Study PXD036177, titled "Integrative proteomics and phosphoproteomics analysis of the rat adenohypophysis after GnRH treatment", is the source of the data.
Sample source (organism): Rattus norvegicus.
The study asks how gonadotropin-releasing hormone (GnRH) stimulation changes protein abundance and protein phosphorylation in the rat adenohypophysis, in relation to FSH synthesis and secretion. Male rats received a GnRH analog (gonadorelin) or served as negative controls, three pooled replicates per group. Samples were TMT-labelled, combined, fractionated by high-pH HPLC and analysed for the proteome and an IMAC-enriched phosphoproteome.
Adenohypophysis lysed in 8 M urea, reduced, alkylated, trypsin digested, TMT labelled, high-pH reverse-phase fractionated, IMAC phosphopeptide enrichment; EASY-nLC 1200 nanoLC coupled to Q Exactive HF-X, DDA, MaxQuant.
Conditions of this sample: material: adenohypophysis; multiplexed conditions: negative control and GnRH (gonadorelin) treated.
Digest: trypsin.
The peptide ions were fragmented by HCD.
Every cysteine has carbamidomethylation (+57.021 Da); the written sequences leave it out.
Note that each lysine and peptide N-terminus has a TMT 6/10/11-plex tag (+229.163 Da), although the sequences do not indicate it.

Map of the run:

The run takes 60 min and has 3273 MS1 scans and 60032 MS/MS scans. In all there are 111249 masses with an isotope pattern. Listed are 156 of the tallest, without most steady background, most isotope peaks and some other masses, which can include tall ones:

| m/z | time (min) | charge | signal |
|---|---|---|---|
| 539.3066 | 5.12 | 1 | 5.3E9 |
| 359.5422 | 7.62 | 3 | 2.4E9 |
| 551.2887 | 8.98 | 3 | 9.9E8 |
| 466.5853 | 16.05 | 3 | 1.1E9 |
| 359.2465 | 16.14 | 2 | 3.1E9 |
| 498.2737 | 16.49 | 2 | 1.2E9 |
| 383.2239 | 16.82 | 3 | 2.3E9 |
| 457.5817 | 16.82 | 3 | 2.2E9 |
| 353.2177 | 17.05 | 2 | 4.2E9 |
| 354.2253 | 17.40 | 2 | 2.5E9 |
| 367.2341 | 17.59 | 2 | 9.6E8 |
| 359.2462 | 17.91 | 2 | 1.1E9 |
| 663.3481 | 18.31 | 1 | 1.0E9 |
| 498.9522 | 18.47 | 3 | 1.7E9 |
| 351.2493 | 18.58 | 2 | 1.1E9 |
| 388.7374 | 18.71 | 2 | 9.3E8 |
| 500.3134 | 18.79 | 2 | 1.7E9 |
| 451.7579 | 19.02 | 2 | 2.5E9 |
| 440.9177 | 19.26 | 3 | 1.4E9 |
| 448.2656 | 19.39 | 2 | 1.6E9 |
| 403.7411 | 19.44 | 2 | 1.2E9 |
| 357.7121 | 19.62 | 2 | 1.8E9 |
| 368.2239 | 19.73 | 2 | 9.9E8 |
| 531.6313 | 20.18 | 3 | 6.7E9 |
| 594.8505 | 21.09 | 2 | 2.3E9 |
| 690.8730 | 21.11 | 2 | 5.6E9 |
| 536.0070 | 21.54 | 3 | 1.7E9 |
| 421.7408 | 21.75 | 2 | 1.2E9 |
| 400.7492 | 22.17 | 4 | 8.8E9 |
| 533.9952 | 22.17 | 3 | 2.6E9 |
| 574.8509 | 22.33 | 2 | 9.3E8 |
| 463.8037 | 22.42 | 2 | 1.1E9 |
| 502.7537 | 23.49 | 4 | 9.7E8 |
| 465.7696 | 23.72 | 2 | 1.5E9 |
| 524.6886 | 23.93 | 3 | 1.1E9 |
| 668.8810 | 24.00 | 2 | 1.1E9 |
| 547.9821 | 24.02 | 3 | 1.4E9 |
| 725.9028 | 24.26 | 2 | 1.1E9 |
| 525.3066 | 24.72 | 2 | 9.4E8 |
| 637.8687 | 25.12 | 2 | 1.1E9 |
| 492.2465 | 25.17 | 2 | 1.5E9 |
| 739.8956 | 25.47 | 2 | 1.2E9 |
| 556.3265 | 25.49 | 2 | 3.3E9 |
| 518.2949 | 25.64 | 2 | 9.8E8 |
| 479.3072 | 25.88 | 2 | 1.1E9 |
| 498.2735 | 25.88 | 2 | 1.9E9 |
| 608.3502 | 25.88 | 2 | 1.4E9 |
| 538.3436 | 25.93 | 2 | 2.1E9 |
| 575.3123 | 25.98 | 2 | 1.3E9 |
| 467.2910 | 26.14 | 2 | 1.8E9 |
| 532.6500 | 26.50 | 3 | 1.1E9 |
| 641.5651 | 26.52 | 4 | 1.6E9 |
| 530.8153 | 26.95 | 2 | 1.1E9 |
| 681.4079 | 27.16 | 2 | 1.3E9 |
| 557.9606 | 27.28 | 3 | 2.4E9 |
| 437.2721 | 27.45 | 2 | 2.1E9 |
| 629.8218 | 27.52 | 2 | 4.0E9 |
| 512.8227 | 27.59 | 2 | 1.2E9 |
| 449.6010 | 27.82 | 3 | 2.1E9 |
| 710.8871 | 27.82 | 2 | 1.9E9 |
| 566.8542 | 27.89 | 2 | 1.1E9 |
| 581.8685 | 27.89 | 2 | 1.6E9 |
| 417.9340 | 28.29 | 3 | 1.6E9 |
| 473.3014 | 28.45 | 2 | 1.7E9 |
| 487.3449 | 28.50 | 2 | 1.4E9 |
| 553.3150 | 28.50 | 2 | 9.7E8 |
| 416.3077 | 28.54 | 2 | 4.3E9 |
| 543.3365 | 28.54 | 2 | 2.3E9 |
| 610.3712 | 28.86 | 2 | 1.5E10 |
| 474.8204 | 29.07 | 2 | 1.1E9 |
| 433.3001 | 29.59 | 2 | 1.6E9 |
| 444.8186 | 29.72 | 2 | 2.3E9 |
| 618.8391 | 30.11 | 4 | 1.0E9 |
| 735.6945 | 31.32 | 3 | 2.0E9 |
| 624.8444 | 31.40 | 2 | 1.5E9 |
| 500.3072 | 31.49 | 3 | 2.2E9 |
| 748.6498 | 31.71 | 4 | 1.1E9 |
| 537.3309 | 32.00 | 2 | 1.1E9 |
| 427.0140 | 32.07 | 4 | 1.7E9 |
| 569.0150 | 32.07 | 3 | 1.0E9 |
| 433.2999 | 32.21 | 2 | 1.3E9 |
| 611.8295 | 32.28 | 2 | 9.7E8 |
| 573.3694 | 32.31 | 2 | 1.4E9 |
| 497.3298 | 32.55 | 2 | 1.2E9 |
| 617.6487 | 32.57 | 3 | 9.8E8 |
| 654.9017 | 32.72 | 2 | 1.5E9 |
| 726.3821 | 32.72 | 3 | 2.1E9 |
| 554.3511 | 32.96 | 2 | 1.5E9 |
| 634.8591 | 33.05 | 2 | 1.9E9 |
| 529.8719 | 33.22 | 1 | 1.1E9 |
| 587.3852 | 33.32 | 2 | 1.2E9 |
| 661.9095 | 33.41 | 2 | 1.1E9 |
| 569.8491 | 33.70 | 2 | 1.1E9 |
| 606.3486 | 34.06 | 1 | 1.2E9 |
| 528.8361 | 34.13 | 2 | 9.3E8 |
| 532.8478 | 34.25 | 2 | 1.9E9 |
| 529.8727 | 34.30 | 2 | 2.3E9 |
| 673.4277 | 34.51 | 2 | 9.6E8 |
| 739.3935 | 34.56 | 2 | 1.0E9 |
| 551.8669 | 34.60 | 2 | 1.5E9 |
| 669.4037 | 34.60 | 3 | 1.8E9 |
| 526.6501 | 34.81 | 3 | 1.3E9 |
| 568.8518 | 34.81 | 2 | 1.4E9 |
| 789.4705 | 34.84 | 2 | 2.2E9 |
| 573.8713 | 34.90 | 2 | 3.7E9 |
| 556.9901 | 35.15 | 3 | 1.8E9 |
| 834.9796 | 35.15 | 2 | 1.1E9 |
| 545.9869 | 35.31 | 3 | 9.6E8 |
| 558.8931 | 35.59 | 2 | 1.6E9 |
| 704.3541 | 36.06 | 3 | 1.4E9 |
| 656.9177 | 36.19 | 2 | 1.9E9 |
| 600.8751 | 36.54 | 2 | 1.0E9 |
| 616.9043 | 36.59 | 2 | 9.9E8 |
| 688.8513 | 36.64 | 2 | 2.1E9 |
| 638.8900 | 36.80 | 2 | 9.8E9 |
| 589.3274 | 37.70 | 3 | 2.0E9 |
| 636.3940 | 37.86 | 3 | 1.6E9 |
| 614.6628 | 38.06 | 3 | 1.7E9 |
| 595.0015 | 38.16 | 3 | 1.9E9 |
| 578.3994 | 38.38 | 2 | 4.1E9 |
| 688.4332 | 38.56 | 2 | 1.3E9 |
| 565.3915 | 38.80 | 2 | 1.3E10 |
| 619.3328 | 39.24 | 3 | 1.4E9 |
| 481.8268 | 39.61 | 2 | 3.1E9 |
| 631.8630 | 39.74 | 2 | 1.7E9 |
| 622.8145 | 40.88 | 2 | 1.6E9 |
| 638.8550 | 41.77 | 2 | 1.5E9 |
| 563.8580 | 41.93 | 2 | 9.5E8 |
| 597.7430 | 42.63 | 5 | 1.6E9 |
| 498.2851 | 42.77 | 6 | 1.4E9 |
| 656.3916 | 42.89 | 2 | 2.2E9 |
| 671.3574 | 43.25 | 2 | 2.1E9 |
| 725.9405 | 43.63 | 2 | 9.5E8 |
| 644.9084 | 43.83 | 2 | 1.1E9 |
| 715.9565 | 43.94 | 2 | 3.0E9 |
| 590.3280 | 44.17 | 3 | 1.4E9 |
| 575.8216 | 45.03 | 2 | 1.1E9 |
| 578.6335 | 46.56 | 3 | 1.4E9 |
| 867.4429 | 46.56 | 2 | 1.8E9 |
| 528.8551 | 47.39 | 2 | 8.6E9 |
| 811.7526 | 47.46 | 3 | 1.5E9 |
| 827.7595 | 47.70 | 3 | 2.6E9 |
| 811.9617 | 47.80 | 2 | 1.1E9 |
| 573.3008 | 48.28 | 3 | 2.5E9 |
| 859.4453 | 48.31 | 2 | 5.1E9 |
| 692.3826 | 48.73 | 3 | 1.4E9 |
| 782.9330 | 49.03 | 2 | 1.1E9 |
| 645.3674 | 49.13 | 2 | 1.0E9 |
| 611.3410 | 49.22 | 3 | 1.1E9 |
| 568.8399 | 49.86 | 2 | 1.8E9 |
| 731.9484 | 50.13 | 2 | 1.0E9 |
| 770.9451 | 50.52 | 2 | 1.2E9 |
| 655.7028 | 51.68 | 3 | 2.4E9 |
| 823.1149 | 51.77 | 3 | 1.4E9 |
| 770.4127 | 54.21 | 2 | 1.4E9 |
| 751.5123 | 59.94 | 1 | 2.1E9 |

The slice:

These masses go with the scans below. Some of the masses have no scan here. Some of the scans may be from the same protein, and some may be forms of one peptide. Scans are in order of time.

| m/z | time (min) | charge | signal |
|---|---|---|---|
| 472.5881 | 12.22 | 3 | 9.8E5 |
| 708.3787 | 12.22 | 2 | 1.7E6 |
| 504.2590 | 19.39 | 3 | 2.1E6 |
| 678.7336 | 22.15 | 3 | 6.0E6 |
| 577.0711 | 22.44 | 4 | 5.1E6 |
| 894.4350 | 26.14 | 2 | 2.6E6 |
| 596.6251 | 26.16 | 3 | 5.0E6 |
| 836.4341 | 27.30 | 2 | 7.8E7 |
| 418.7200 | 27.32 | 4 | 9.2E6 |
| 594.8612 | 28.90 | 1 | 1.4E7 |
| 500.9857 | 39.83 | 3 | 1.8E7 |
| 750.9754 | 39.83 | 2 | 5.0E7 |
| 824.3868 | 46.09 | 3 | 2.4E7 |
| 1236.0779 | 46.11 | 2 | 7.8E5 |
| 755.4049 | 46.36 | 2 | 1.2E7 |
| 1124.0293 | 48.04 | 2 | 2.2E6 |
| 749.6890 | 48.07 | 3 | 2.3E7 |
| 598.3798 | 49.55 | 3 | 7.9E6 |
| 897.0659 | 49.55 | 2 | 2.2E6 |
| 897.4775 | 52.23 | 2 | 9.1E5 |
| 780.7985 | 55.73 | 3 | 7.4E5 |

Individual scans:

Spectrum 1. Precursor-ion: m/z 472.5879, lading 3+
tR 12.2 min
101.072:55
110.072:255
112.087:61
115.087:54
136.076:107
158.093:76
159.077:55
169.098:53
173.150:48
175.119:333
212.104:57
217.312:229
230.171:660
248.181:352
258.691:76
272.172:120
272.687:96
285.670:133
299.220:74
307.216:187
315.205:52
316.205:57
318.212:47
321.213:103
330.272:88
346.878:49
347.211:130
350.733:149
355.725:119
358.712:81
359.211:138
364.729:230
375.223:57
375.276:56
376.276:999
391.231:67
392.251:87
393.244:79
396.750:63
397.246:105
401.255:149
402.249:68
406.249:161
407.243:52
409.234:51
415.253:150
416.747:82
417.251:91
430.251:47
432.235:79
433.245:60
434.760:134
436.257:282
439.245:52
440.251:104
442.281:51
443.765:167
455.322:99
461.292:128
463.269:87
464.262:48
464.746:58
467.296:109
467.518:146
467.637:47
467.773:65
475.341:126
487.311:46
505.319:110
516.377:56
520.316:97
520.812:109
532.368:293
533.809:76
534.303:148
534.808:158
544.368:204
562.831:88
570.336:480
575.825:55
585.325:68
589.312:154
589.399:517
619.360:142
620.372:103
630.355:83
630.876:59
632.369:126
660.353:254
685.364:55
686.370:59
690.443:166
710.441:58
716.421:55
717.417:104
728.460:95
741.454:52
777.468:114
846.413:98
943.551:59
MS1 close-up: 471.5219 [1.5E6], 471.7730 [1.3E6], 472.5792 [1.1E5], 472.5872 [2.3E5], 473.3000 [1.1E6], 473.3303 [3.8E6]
Plausible peptides:
- GTSGGAADPAVQR [probable]
Protein: Sterol regulatory element-binding protein 2 (Srebf2, Q3T1I5)
Matched peaks: 101.07 -> imm. Q, 112.09 -> imm. R-NH3, 158.09 -> y(1)-NH3, 175.12 -> y(1), 230.17 -> whole tag, 285.67 -> y(5)^2+, 402.25 -> y(3), 570.34 -> y(5), 589.31 -> b(5), 660.35 -> b(6), 685.36 -> y(6), 846.41 -> b(8)

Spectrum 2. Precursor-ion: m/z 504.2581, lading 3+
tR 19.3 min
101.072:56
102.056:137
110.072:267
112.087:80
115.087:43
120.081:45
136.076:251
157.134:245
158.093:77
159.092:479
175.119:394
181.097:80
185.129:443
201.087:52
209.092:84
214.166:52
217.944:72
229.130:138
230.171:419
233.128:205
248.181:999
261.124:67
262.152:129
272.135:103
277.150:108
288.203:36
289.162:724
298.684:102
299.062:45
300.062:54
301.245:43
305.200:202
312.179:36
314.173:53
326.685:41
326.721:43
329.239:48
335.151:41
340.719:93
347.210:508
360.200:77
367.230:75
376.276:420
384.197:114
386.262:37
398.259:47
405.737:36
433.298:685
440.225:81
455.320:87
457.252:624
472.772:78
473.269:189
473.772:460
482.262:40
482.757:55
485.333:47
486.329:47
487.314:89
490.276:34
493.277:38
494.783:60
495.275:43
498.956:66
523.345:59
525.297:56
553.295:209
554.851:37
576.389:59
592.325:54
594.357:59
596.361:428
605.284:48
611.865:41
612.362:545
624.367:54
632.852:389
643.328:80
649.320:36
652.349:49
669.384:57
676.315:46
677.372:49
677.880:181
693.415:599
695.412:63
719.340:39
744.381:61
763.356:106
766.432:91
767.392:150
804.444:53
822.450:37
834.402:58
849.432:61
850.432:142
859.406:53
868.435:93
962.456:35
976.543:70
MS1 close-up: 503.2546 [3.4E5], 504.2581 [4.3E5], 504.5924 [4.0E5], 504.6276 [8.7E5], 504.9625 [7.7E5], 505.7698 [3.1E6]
Plausible peptides:
- HGEVDTWPGQR [secure]
Protein: Sterol regulatory element-binding protein 2 (Srebf2, Q3T1I5)
Matched peaks: 101.07 -> imm. Q, 102.06 -> imm. E, 110.07 -> imm. H, 112.09 -> imm. R-NH3, 158.09 -> y(1)-NH3, 159.09 -> imm. W, 175.12 -> y(1), 229.13 -> y(4)^2+, 230.17 -> whole tag, 277.15 -> b(3)^2+, 326.69 -> b(4)^2+, 360.20 -> y(3), 367.23 -> b(1), 384.20 -> b(5)^2+, 440.23 -> y(4)-NH3, 457.25 -> y(4), 525.30 -> a(3), 553.30 -> b(3), 643.33 -> y(5), 744.38 -> y(6), 767.39 -> b(5), 850.43 -> b(6)-H2O, 859.41 -> y(7), 868.44 -> b(6)

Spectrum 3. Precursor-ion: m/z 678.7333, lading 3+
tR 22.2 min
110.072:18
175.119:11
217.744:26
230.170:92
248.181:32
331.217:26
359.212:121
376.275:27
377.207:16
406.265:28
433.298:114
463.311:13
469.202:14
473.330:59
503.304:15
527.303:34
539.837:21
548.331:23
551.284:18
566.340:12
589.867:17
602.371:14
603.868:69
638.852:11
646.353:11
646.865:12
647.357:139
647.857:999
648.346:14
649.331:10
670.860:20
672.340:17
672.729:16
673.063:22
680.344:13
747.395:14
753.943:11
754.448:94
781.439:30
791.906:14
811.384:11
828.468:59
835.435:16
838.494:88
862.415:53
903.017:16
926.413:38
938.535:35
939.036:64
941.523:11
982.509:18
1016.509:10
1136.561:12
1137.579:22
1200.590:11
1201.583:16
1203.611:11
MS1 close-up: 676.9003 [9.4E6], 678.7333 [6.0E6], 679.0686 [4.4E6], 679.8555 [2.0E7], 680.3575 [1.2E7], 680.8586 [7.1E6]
Plausible peptides:
- EPAPPKQPEEPK [secure]
Protein: Prosaposin (Psap, P10960)
Matched peaks: 230.17 -> whole tag, 331.22 -> a(1), 359.21 -> b(1), 376.28 -> y(1), 473.33 -> y(2), 503.30 -> y(9)^3+, 527.30 -> b(3), 539.84 -> b(6)^2+, 602.37 -> y(3), 603.87 -> b(7)^2+, 672.73 -> prec-H2O^3+, 673.06 -> prec-NH3^3+, 754.45 -> y(9)^2+, 781.44 -> b(10)^2+, 828.47 -> y(5), 838.49 -> y(11)^2+

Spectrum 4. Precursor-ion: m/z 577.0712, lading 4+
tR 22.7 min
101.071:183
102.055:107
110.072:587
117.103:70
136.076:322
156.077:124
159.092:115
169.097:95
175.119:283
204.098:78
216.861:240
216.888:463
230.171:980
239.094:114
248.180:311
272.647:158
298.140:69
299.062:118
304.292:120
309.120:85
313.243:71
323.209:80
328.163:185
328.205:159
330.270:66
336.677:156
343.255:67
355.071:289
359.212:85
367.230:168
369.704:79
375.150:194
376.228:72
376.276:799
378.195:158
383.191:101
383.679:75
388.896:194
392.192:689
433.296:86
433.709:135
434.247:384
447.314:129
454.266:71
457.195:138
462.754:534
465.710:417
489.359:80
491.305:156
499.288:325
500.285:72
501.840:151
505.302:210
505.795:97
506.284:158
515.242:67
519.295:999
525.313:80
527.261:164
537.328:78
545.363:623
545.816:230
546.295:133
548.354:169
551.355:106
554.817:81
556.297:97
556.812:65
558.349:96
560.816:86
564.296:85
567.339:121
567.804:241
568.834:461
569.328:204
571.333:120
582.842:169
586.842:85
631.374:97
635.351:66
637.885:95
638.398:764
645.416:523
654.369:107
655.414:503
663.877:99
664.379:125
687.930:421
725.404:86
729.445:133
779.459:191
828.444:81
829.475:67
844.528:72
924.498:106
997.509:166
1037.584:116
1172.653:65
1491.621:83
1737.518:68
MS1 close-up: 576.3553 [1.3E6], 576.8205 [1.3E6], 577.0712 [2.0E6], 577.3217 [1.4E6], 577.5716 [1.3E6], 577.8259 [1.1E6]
Plausible peptides:
- HCQQM[+15.9949]VWSKPTAK as its M+1 isotope [secure]
Protein: Prosaposin (Psap, P10960)
Matched peaks: 101.07 -> imm. Q, 110.07 -> imm. H, 159.09 -> imm. W, 230.17 -> whole tag, 323.21 -> y(4)^2+, 328.16 -> b(3)^2+, 367.23 -> b(1), 376.28 -> y(1), 383.19 -> b(4)-H2O^2+, 383.68 -> b(4)-NH3^2+, 392.19 -> b(4)^2+, 447.31 -> y(2), 457.20 -> b(5)-NH3^2+, 465.71 -> b(5)^2+, 501.84 -> y(5)^2+, 515.24 -> b(6)^2+, 527.26 -> b(2), 631.37 -> int. WSK, 638.40 -> y(7)^2+, 645.42 -> y(4), 687.93 -> y(8)^2+

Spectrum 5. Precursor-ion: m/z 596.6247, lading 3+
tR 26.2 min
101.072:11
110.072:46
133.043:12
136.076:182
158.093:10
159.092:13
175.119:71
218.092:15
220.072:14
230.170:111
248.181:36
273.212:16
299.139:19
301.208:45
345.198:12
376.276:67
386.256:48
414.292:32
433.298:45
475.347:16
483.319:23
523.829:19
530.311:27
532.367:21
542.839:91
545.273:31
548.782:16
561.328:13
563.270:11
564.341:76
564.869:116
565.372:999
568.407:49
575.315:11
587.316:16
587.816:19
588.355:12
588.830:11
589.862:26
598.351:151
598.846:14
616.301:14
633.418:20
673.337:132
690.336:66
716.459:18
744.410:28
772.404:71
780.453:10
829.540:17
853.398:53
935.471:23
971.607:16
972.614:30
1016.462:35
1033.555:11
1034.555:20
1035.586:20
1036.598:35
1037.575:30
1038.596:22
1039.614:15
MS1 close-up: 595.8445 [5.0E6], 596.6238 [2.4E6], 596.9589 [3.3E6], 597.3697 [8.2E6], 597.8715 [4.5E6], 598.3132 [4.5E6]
Plausible peptides:
- AEDAGVYYCQQVR [secure]
Protein: Ig-like domain-containing protein (Igkv2-112l1, A0A0G2K066)
Matched peaks: 101.07 -> imm. Q, 133.04 -> imm. C(cam), 136.08 -> imm. Y, 158.09 -> y(1)-NH3, 175.12 -> y(1), 230.17 -> whole tag, 273.21 -> a(1), 301.21 -> b(1), 545.27 -> b(3), 673.34 -> b(5), 690.34 -> y(5), 744.41 -> a(6), 772.40 -> b(6), 853.40 -> y(6), 935.47 -> b(7), 1016.46 -> y(7)

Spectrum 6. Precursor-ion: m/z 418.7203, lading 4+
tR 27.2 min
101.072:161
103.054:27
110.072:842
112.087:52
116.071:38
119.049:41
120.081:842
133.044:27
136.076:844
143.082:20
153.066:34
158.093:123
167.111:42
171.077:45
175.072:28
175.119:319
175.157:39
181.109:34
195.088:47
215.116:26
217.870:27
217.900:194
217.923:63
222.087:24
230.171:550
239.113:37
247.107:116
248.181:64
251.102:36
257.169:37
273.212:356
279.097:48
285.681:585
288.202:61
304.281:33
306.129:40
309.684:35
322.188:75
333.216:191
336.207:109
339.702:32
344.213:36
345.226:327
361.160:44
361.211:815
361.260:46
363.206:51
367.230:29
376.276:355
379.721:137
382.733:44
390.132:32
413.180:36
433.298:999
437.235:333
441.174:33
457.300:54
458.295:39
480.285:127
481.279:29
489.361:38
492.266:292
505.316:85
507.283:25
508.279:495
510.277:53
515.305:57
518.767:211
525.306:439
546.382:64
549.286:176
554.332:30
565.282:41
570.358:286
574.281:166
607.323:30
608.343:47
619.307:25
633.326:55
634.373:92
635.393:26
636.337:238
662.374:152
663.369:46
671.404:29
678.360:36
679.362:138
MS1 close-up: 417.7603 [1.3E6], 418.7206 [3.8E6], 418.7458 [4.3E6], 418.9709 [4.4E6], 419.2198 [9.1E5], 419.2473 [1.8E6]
Plausible peptides:
- MFQYDSTHGK [secure]
Protein: Glyceraldehyde-3-phosphate dehydrogenase (Gapdh, P04797)
Matched peaks: 101.07 -> imm. Q, 110.07 -> imm. H, 120.08 -> imm. F, 136.08 -> imm. Y, 195.09 -> int. HG, 230.17 -> whole tag, 239.11 -> int. TH, 251.10 -> int. YD-CO, 279.10 -> int. YD, 285.68 -> y(3)^2+, 333.22 -> a(1), 336.21 -> y(4)^2+, 361.21 -> b(1), 376.28 -> y(1), 379.72 -> y(5)^2+, 433.30 -> y(2), 437.24 -> y(6)^2+, 441.17 -> int. DSTH, 480.29 -> a(2), 508.28 -> b(2), 518.77 -> y(7)^2+, 570.36 -> y(3), 574.28 -> y(8)-NH3^2+, 608.34 -> a(3), 619.31 -> b(3)-NH3, 636.34 -> b(3), 671.40 -> y(4)

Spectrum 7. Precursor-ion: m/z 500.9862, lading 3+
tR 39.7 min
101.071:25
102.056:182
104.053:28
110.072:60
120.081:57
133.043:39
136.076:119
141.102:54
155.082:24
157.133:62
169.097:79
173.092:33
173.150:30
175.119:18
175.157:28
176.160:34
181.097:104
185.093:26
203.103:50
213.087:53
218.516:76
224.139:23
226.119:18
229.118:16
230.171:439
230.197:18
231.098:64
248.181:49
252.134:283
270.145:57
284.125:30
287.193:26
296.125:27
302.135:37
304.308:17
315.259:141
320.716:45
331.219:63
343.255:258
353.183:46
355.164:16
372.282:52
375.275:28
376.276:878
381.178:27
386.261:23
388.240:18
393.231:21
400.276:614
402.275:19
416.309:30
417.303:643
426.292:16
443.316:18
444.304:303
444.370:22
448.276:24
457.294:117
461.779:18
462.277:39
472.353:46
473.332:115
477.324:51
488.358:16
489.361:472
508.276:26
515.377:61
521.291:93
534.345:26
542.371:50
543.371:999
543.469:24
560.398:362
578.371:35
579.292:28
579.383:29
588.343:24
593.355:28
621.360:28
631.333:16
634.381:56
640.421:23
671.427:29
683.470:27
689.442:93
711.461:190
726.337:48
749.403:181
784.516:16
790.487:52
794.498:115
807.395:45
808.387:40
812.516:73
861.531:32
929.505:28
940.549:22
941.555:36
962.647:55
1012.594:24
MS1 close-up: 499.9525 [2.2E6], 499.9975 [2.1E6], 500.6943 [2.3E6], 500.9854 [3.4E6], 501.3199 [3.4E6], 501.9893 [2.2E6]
Plausible peptides:
- TLVPATEAIK [secure]
Protein: Prosaposin (Psap, P10960)
Matched peaks: 102.06 -> imm. E, 141.10 -> int. PA-CO, 155.08 -> int. AT-H2O, 169.10 -> int. PA, 173.09 -> int. AT, 203.10 -> int. TE-CO, 213.09 -> int. TE-H2O, 230.17 -> whole tag, 231.10 -> int. TE, 252.13 -> int. PAT-H2O, 270.15 -> int. PAT, 284.13 -> int. ATE-H2O, 302.14 -> int. ATE, 331.22 -> b(1), 376.28 -> y(1), 416.31 -> a(2), 426.29 -> b(2)-H2O, 444.30 -> b(2), 489.36 -> y(2), 515.38 -> a(3), 543.37 -> b(3), 560.40 -> y(3), 640.42 -> b(4), 671.43 -> y(4)-H2O, 683.47 -> a(5), 689.44 -> y(4), 711.46 -> b(5), 784.52 -> a(6), 790.49 -> y(5), 794.50 -> b(6)-H2O, 812.52 -> b(6), 861.53 -> y(6), 941.56 -> b(7), 1012.59 -> b(8)

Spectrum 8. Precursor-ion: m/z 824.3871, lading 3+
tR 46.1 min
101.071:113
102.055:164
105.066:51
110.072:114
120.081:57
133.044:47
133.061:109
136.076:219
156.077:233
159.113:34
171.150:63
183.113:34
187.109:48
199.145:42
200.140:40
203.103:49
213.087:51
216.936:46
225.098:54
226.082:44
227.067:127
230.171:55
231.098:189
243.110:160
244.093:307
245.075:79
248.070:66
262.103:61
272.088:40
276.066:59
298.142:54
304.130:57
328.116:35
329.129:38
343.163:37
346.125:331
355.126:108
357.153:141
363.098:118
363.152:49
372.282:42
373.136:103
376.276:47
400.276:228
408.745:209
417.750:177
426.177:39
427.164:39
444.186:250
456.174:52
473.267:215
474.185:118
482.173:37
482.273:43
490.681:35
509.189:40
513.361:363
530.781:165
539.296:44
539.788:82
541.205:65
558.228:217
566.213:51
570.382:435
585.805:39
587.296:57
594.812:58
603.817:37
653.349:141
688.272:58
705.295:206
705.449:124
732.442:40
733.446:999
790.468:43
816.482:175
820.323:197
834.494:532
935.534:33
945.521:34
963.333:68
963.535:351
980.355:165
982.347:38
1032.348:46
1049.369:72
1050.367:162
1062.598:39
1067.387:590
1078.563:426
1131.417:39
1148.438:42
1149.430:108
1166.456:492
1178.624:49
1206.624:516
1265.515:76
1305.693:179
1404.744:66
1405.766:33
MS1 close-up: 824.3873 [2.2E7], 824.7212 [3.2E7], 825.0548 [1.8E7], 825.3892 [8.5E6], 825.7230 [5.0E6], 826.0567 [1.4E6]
Plausible peptides:
- GILGYTEDQVVSCDFNSNSH [secure]
Protein: Glyceraldehyde-3-phosphate dehydrogenase (Gapdh, P04797)
Matched peaks: 101.07 -> imm. Q, 102.06 -> imm. E, 110.07 -> imm. H, 120.08 -> imm. F, 133.04 -> imm. C(cam), 136.08 -> imm. Y, 156.08 -> y(1), 159.11 -> int. VS-CO, 171.15 -> int. VV-CO, 187.11 -> int. VS, 199.15 -> int. VV, 203.10 -> int. TE-CO, 213.09 -> int. TE-H2O, 225.10 -> y(2)-H2O, 230.17 -> whole tag, 231.10 -> int. TE, 243.11 -> y(2), 244.09 -> int. DQ, 248.07 -> int. SC, 276.07 -> int. CD, 328.12 -> int. TED-H2O, 343.16 -> int. DQV, 346.13 -> int. TED, 355.13 -> int. EDQ-H2O, 357.15 -> y(3), 363.10 -> int. SCD, 372.28 -> a(2), 373.14 -> int. EDQ, 400.28 -> b(2), 426.18 -> y(4)-H2O, 444.19 -> y(4), 474.19 -> int. TEDQ, 482.17 -> y(8)-NH3^2+, 490.68 -> y(8)^2+, 509.19 -> int. YTED, 513.36 -> b(3), 541.21 -> y(5)-NH3, 558.23 -> y(5), 570.38 -> b(4), 688.27 -> y(6)-NH3, 705.30 -> y(6), 705.45 -> a(5), 733.45 -> b(5), 816.48 -> b(6)-H2O, 820.32 -> y(7), 834.49 -> b(6), 945.52 -> b(7)-H2O, 963.33 -> y(8)-NH3, 963.54 -> b(7), 980.36 -> y(8), 1049.37 -> y(9)-H2O, 1050.37 -> y(9)-NH3, 1067.39 -> y(9), 1078.56 -> b(8), 1148.44 -> y(10)-H2O, 1149.43 -> y(10)-NH3, 1166.46 -> y(10), 1178.62 -> a(9), 1206.62 -> b(9), 1265.52 -> y(11), 1305.69 -> b(10)

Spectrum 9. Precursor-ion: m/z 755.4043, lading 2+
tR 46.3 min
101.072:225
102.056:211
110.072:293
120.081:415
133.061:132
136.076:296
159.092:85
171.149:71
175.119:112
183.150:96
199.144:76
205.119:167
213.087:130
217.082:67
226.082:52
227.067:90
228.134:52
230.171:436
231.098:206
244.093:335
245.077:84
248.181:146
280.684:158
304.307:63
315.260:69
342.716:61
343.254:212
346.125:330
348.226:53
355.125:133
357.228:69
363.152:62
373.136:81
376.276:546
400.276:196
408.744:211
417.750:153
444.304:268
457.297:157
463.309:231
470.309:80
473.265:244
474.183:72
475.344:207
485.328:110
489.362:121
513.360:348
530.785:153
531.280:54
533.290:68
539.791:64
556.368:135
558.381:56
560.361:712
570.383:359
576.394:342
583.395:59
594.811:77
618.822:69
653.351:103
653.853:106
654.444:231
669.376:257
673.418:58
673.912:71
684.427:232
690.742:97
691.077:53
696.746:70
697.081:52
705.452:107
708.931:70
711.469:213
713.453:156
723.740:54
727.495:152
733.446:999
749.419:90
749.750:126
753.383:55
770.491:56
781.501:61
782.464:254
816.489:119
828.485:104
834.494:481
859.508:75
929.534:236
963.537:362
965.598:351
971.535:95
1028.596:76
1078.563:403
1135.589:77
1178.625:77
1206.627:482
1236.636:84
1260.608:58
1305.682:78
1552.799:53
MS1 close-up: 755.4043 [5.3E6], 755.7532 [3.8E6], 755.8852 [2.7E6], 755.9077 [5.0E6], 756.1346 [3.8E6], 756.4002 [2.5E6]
Relative to scan 8, this peptide measures about 961.35 Da lighter. The peaks in common include that scan's b(3), b(4), b(5), b(6), b(7), b(8), b(9) and b(10).
Plausible peptides:
- GILGYTEDQVVS [secure]
Protein: Glyceraldehyde-3-phosphate dehydrogenase (Gapdh, P04797)
Matched peaks: 101.07 -> imm. Q, 102.06 -> imm. E, 136.08 -> imm. Y, 205.12 -> y(2), 230.17 -> whole tag, 346.13 -> int. TED, 355.13 -> int. EDQ-H2O, 373.14 -> int. EDQ, 400.28 -> b(2), 474.18 -> int. TEDQ, 513.36 -> b(3), 570.38 -> b(4), 705.45 -> a(5), 733.45 -> b(5), 816.49 -> b(6)-H2O, 834.49 -> b(6), 963.54 -> b(7), 1078.56 -> b(8), 1178.63 -> a(9), 1206.63 -> b(9), 1305.68 -> b(10)

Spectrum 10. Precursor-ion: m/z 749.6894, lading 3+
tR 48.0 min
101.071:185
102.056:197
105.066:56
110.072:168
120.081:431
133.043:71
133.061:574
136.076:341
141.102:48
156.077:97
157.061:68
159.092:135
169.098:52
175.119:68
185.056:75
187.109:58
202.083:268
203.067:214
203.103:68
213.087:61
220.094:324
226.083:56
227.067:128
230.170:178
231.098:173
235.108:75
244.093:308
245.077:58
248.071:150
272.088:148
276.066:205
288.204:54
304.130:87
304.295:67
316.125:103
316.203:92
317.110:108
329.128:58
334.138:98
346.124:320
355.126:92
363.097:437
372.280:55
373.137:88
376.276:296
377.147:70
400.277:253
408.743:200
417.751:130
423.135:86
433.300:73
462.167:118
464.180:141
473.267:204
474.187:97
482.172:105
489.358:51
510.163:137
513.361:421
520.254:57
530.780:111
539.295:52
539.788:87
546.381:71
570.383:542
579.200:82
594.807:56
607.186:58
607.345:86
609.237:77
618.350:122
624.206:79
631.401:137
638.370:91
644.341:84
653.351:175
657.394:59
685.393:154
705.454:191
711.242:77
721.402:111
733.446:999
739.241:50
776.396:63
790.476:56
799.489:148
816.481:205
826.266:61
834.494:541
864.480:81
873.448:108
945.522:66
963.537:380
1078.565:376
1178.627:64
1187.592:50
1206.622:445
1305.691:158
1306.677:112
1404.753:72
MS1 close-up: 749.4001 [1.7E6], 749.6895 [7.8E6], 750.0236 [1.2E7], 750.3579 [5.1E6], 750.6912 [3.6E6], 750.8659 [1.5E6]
Against scan 8, the neutral mass is about 224.09 Da lighter. The peaks in common include scan 8's b(3), b(4), b(5), b(6), b(7), b(8), b(9) and b(10). Shifted by that mass: that scan's y(3) to 133.06 (y(1) here), y(4) to 220.09 (y(2) here), y(5) to 334.14 (y(3) here).
Plausible peptides:
- GILGYTEDQVVSCDFNSN [secure]
Protein: Glyceraldehyde-3-phosphate dehydrogenase (Gapdh, P04797)
Matched peaks: 101.07 -> imm. Q, 102.06 -> imm. E, 120.08 -> imm. F, 133.04 -> imm. C(cam), 133.06 -> y(1), 136.08 -> imm. Y, 169.10 -> int. VS-H2O, 187.11 -> int. VS, 202.08 -> y(2)-H2O, 203.07 -> y(2)-NH3, 203.10 -> int. TE-CO, 213.09 -> int. TE-H2O, 220.09 -> y(2), 227.07 -> int. ED-H2O, 230.17 -> whole tag, 231.10 -> int. TE, 244.09 -> int. DQ, 245.08 -> int. ED, 248.07 -> int. SC, 276.07 -> int. CD, 316.13 -> y(3)-H2O, 317.11 -> y(3)-NH3, 334.14 -> y(3), 346.12 -> int. TED, 355.13 -> int. EDQ-H2O, 363.10 -> int. SCD, 372.28 -> a(2), 373.14 -> int. EDQ, 377.15 -> int. DFN, 400.28 -> b(2), 423.14 -> int. CDF, 462.17 -> int. VSCD, 464.18 -> y(4)-NH3, 474.19 -> int. TEDQ, 510.16 -> int. SCDF, 513.36 -> b(3), 570.38 -> b(4), 705.45 -> a(5), 733.45 -> b(5), 739.24 -> y(6)-NH3, 816.48 -> b(6)-H2O, 826.27 -> y(7)-NH3, 834.49 -> b(6), 945.52 -> b(7)-H2O, 963.54 -> b(7), 1078.57 -> b(8), 1178.63 -> a(9), 1206.62 -> b(9), 1305.69 -> b(10), 1404.75 -> b(11)

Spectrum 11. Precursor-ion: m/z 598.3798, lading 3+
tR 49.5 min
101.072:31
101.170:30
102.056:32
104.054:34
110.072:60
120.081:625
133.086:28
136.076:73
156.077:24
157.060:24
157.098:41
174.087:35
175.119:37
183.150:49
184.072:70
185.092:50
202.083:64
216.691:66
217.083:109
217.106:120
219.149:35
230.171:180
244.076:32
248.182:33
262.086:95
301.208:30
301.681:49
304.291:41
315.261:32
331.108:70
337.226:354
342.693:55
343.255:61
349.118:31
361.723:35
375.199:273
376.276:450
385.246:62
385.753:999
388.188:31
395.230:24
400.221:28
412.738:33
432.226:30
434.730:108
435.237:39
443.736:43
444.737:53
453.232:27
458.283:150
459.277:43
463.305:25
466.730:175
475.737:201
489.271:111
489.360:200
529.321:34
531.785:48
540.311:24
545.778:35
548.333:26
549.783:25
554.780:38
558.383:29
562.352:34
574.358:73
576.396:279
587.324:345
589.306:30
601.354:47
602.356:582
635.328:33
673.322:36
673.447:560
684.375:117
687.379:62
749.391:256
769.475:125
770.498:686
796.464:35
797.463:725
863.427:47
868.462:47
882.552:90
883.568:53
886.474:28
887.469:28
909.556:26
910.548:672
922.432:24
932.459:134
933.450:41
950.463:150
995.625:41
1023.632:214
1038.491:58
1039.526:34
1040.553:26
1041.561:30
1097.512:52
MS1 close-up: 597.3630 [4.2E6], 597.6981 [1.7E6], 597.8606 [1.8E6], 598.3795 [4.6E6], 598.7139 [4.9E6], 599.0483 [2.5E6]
Plausible peptides:
- IDEPILLPPSIK [secure]
Protein: Protein phosphatase Mn(2+)-dependent 1K (Ppm1k, A6K136)
Matched peaks: 102.06 -> imm. E, 157.10 -> int. PS-CO, 185.09 -> int. PS, 230.17 -> whole tag, 315.26 -> a(1), 337.23 -> y(4)^2+, 343.26 -> b(1), 376.28 -> y(1), 385.75 -> y(5)^2+, 395.23 -> int. LPPS, 458.28 -> b(2), 489.36 -> y(2), 558.38 -> y(3)-H2O, 576.40 -> y(3), 587.32 -> b(3), 673.45 -> y(4), 684.38 -> b(4), 770.50 -> y(5), 797.46 -> b(5), 882.55 -> a(6), 910.55 -> b(6), 1023.63 -> b(7)

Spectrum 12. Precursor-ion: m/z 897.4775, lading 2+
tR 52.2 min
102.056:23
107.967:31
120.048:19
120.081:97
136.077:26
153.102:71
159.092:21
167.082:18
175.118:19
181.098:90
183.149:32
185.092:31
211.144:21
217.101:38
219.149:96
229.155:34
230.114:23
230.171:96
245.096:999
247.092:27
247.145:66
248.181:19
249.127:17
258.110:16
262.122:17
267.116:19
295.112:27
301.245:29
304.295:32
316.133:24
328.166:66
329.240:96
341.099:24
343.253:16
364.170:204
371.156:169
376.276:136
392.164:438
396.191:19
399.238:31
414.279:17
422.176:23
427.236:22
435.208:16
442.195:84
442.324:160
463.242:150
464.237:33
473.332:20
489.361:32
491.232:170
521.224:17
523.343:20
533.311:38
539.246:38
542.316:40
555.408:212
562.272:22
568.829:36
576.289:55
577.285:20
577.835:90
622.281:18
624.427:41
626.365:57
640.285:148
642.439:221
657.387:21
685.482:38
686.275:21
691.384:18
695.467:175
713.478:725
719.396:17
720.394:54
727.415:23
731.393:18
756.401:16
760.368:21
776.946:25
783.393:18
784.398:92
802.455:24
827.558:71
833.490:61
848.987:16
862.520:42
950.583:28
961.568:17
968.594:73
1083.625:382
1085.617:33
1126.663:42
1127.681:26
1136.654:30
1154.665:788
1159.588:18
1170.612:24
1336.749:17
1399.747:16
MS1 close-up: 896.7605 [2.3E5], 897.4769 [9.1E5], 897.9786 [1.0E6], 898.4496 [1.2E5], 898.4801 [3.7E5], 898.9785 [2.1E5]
Plausible peptides:
- VIISAPSADAPM[+15.9949]FVM [probable]
Protein: Glyceraldehyde-3-phosphate dehydrogenase (Gapdh, P04797)
Matched peaks: 120.08 -> imm. F, 167.08 -> int. PS-H2O, 185.09 -> int. PS, 217.10 -> int. PM[+15.9949]-CO, 219.15 -> int. FV-CO, 230.17 -> whole tag, 245.10 -> int. PM[+15.9949], 247.15 -> int. FV, 249.13 -> y(2), 258.11 -> int. ADA, 267.12 -> int. M[+15.9949]F-CO, 295.11 -> int. M[+15.9949]F, 301.25 -> a(1), 316.13 -> int. APM[+15.9949], 329.24 -> b(1), 371.16 -> int. PSAD, 392.16 -> int. PM[+15.9949]F, 442.20 -> int. PSADA, 442.32 -> b(2), 491.23 -> int. PM[+15.9949]FV, 539.25 -> int. PSADAP, 555.41 -> b(3), 576.29 -> y(5)-CH4SO, 624.43 -> b(4)-H2O, 640.29 -> y(5), 642.44 -> b(4), 685.48 -> a(5), 695.47 -> b(5)-H2O, 713.48 -> b(5), 950.58 -> b(8)-H2O, 968.59 -> b(8), 1083.63 -> b(9), 1126.66 -> a(10), 1136.65 -> b(10)-H2O, 1154.67 -> b(10)

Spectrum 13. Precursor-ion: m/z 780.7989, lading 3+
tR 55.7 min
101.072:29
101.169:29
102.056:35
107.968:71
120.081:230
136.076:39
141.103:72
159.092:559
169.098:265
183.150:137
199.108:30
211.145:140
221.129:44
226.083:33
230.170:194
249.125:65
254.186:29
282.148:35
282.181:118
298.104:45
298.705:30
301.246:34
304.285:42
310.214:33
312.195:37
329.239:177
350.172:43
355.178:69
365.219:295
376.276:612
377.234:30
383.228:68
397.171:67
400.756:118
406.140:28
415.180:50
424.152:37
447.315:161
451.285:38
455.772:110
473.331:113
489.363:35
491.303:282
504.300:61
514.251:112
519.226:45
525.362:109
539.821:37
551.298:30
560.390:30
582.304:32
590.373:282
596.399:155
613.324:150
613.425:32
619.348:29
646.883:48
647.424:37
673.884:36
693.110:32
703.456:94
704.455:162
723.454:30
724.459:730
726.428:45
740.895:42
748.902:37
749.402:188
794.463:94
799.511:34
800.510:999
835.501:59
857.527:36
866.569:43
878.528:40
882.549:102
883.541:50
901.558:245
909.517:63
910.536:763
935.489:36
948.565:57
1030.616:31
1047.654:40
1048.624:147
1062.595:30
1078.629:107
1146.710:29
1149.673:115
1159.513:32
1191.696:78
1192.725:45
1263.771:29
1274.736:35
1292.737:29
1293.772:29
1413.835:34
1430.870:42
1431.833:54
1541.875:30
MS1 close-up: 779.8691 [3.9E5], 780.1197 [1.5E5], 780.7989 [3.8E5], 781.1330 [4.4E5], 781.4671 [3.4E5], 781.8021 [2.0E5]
Plausible peptides:
- VPVAQWPALTFTPLVDK [secure]
Protein: Lysine-specific demethylase (Kdm3b, A0A8I5ZXX2)
Matched peaks: 101.07 -> imm. Q, 120.08 -> imm. F, 141.10 -> int. PA-CO, 159.09 -> imm. W, 169.10 -> int. PA, 183.15 -> int. PL-CO, 199.11 -> int. TP, 211.15 -> int. PL, 221.13 -> int. TF-CO, 230.17 -> whole tag, 249.13 -> int. TF, 282.18 -> int. PAL, 301.25 -> a(1), 310.21 -> int. PLV, 312.20 -> int. TPL, 329.24 -> b(1), 350.17 -> int. TFT, 355.18 -> int. WPA, 376.28 -> y(1), 383.23 -> int. PALT, 400.76 -> y(5)^2+, 451.29 -> y(6)^2+, 491.30 -> y(2), 525.36 -> b(3), 582.30 -> int. PVAQW, 590.37 -> y(3), 596.40 -> b(4), 703.46 -> y(4), 724.46 -> b(5), 800.51 -> y(5), 883.54 -> y(6)-H2O, 901.56 -> y(6), 910.54 -> b(6), 1030.62 -> y(7)-H2O, 1048.62 -> y(7), 1078.63 -> b(8), 1149.67 -> y(8), 1274.74 -> b(10)-H2O, 1413.84 -> y(11)-NH3

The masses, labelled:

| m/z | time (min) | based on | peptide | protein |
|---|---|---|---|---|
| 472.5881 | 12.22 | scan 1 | GTSGGAADPAVQR | Srebf2 |
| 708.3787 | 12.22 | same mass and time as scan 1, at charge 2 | GTSGGAADPAVQR | Srebf2 |
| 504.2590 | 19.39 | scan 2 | HGEVDTWPGQR | Srebf2 |
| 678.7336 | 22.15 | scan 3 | EPAPPKQPEEPK | Psap |
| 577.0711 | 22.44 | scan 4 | HCQQM[+15.9949]VWSKPTAK as its M+1 isotope | Psap |
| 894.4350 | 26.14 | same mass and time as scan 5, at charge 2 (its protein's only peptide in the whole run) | AEDAGVYYCQQVR | Igkv2-112l1 (rests on one peptide) |
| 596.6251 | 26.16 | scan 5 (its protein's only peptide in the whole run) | AEDAGVYYCQQVR | Igkv2-112l1 (rests on one peptide) |
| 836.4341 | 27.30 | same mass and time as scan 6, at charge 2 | MFQYDSTHGK | Gapdh |
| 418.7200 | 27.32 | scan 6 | MFQYDSTHGK | Gapdh |
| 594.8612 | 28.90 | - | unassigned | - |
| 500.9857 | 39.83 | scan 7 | TLVPATEAIK | Psap |
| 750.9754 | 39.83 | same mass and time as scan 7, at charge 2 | TLVPATEAIK | Psap |
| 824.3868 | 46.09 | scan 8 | GILGYTEDQVVSCDFNSNSH | Gapdh |
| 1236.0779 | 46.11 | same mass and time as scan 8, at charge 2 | GILGYTEDQVVSCDFNSNSH | Gapdh |
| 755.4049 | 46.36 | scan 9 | GILGYTEDQVVS | Gapdh |
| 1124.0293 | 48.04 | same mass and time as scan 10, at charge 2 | GILGYTEDQVVSCDFNSN | Gapdh |
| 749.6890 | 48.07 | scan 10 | GILGYTEDQVVSCDFNSN | Gapdh |
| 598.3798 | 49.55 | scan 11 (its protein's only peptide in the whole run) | IDEPILLPPSIK | Ppm1k (rests on one peptide) |
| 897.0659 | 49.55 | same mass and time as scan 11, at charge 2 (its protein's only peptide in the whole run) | IDEPILLPPSIK | Ppm1k (rests on one peptide) |
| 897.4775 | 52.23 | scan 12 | VIISAPSADAPM[+15.9949]FVM | Gapdh |
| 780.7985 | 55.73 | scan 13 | VPVAQWPALTFTPLVDK | Kdm3b |

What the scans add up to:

- Scans 1 and 2: 2 peptides of Sterol regulatory element-binding protein 2 (Srebf2, Q3T1I5). These scans cover residues 74-86 and 1060-1070 of its 1133 residues.
- Scans 3, 4 and 7: 3 peptides of Prosaposin (Psap, P10960). These scans cover residues 47-59, 280-289 and 411-422 of its 554 residues.
- Scans 6, 8, 9, 10 and 12: 5 peptides of Glyceraldehyde-3-phosphate dehydrogenase (Gapdh, P04797). These scans cover residues 44-53, 117-131 and 270-289 of its 333 residues.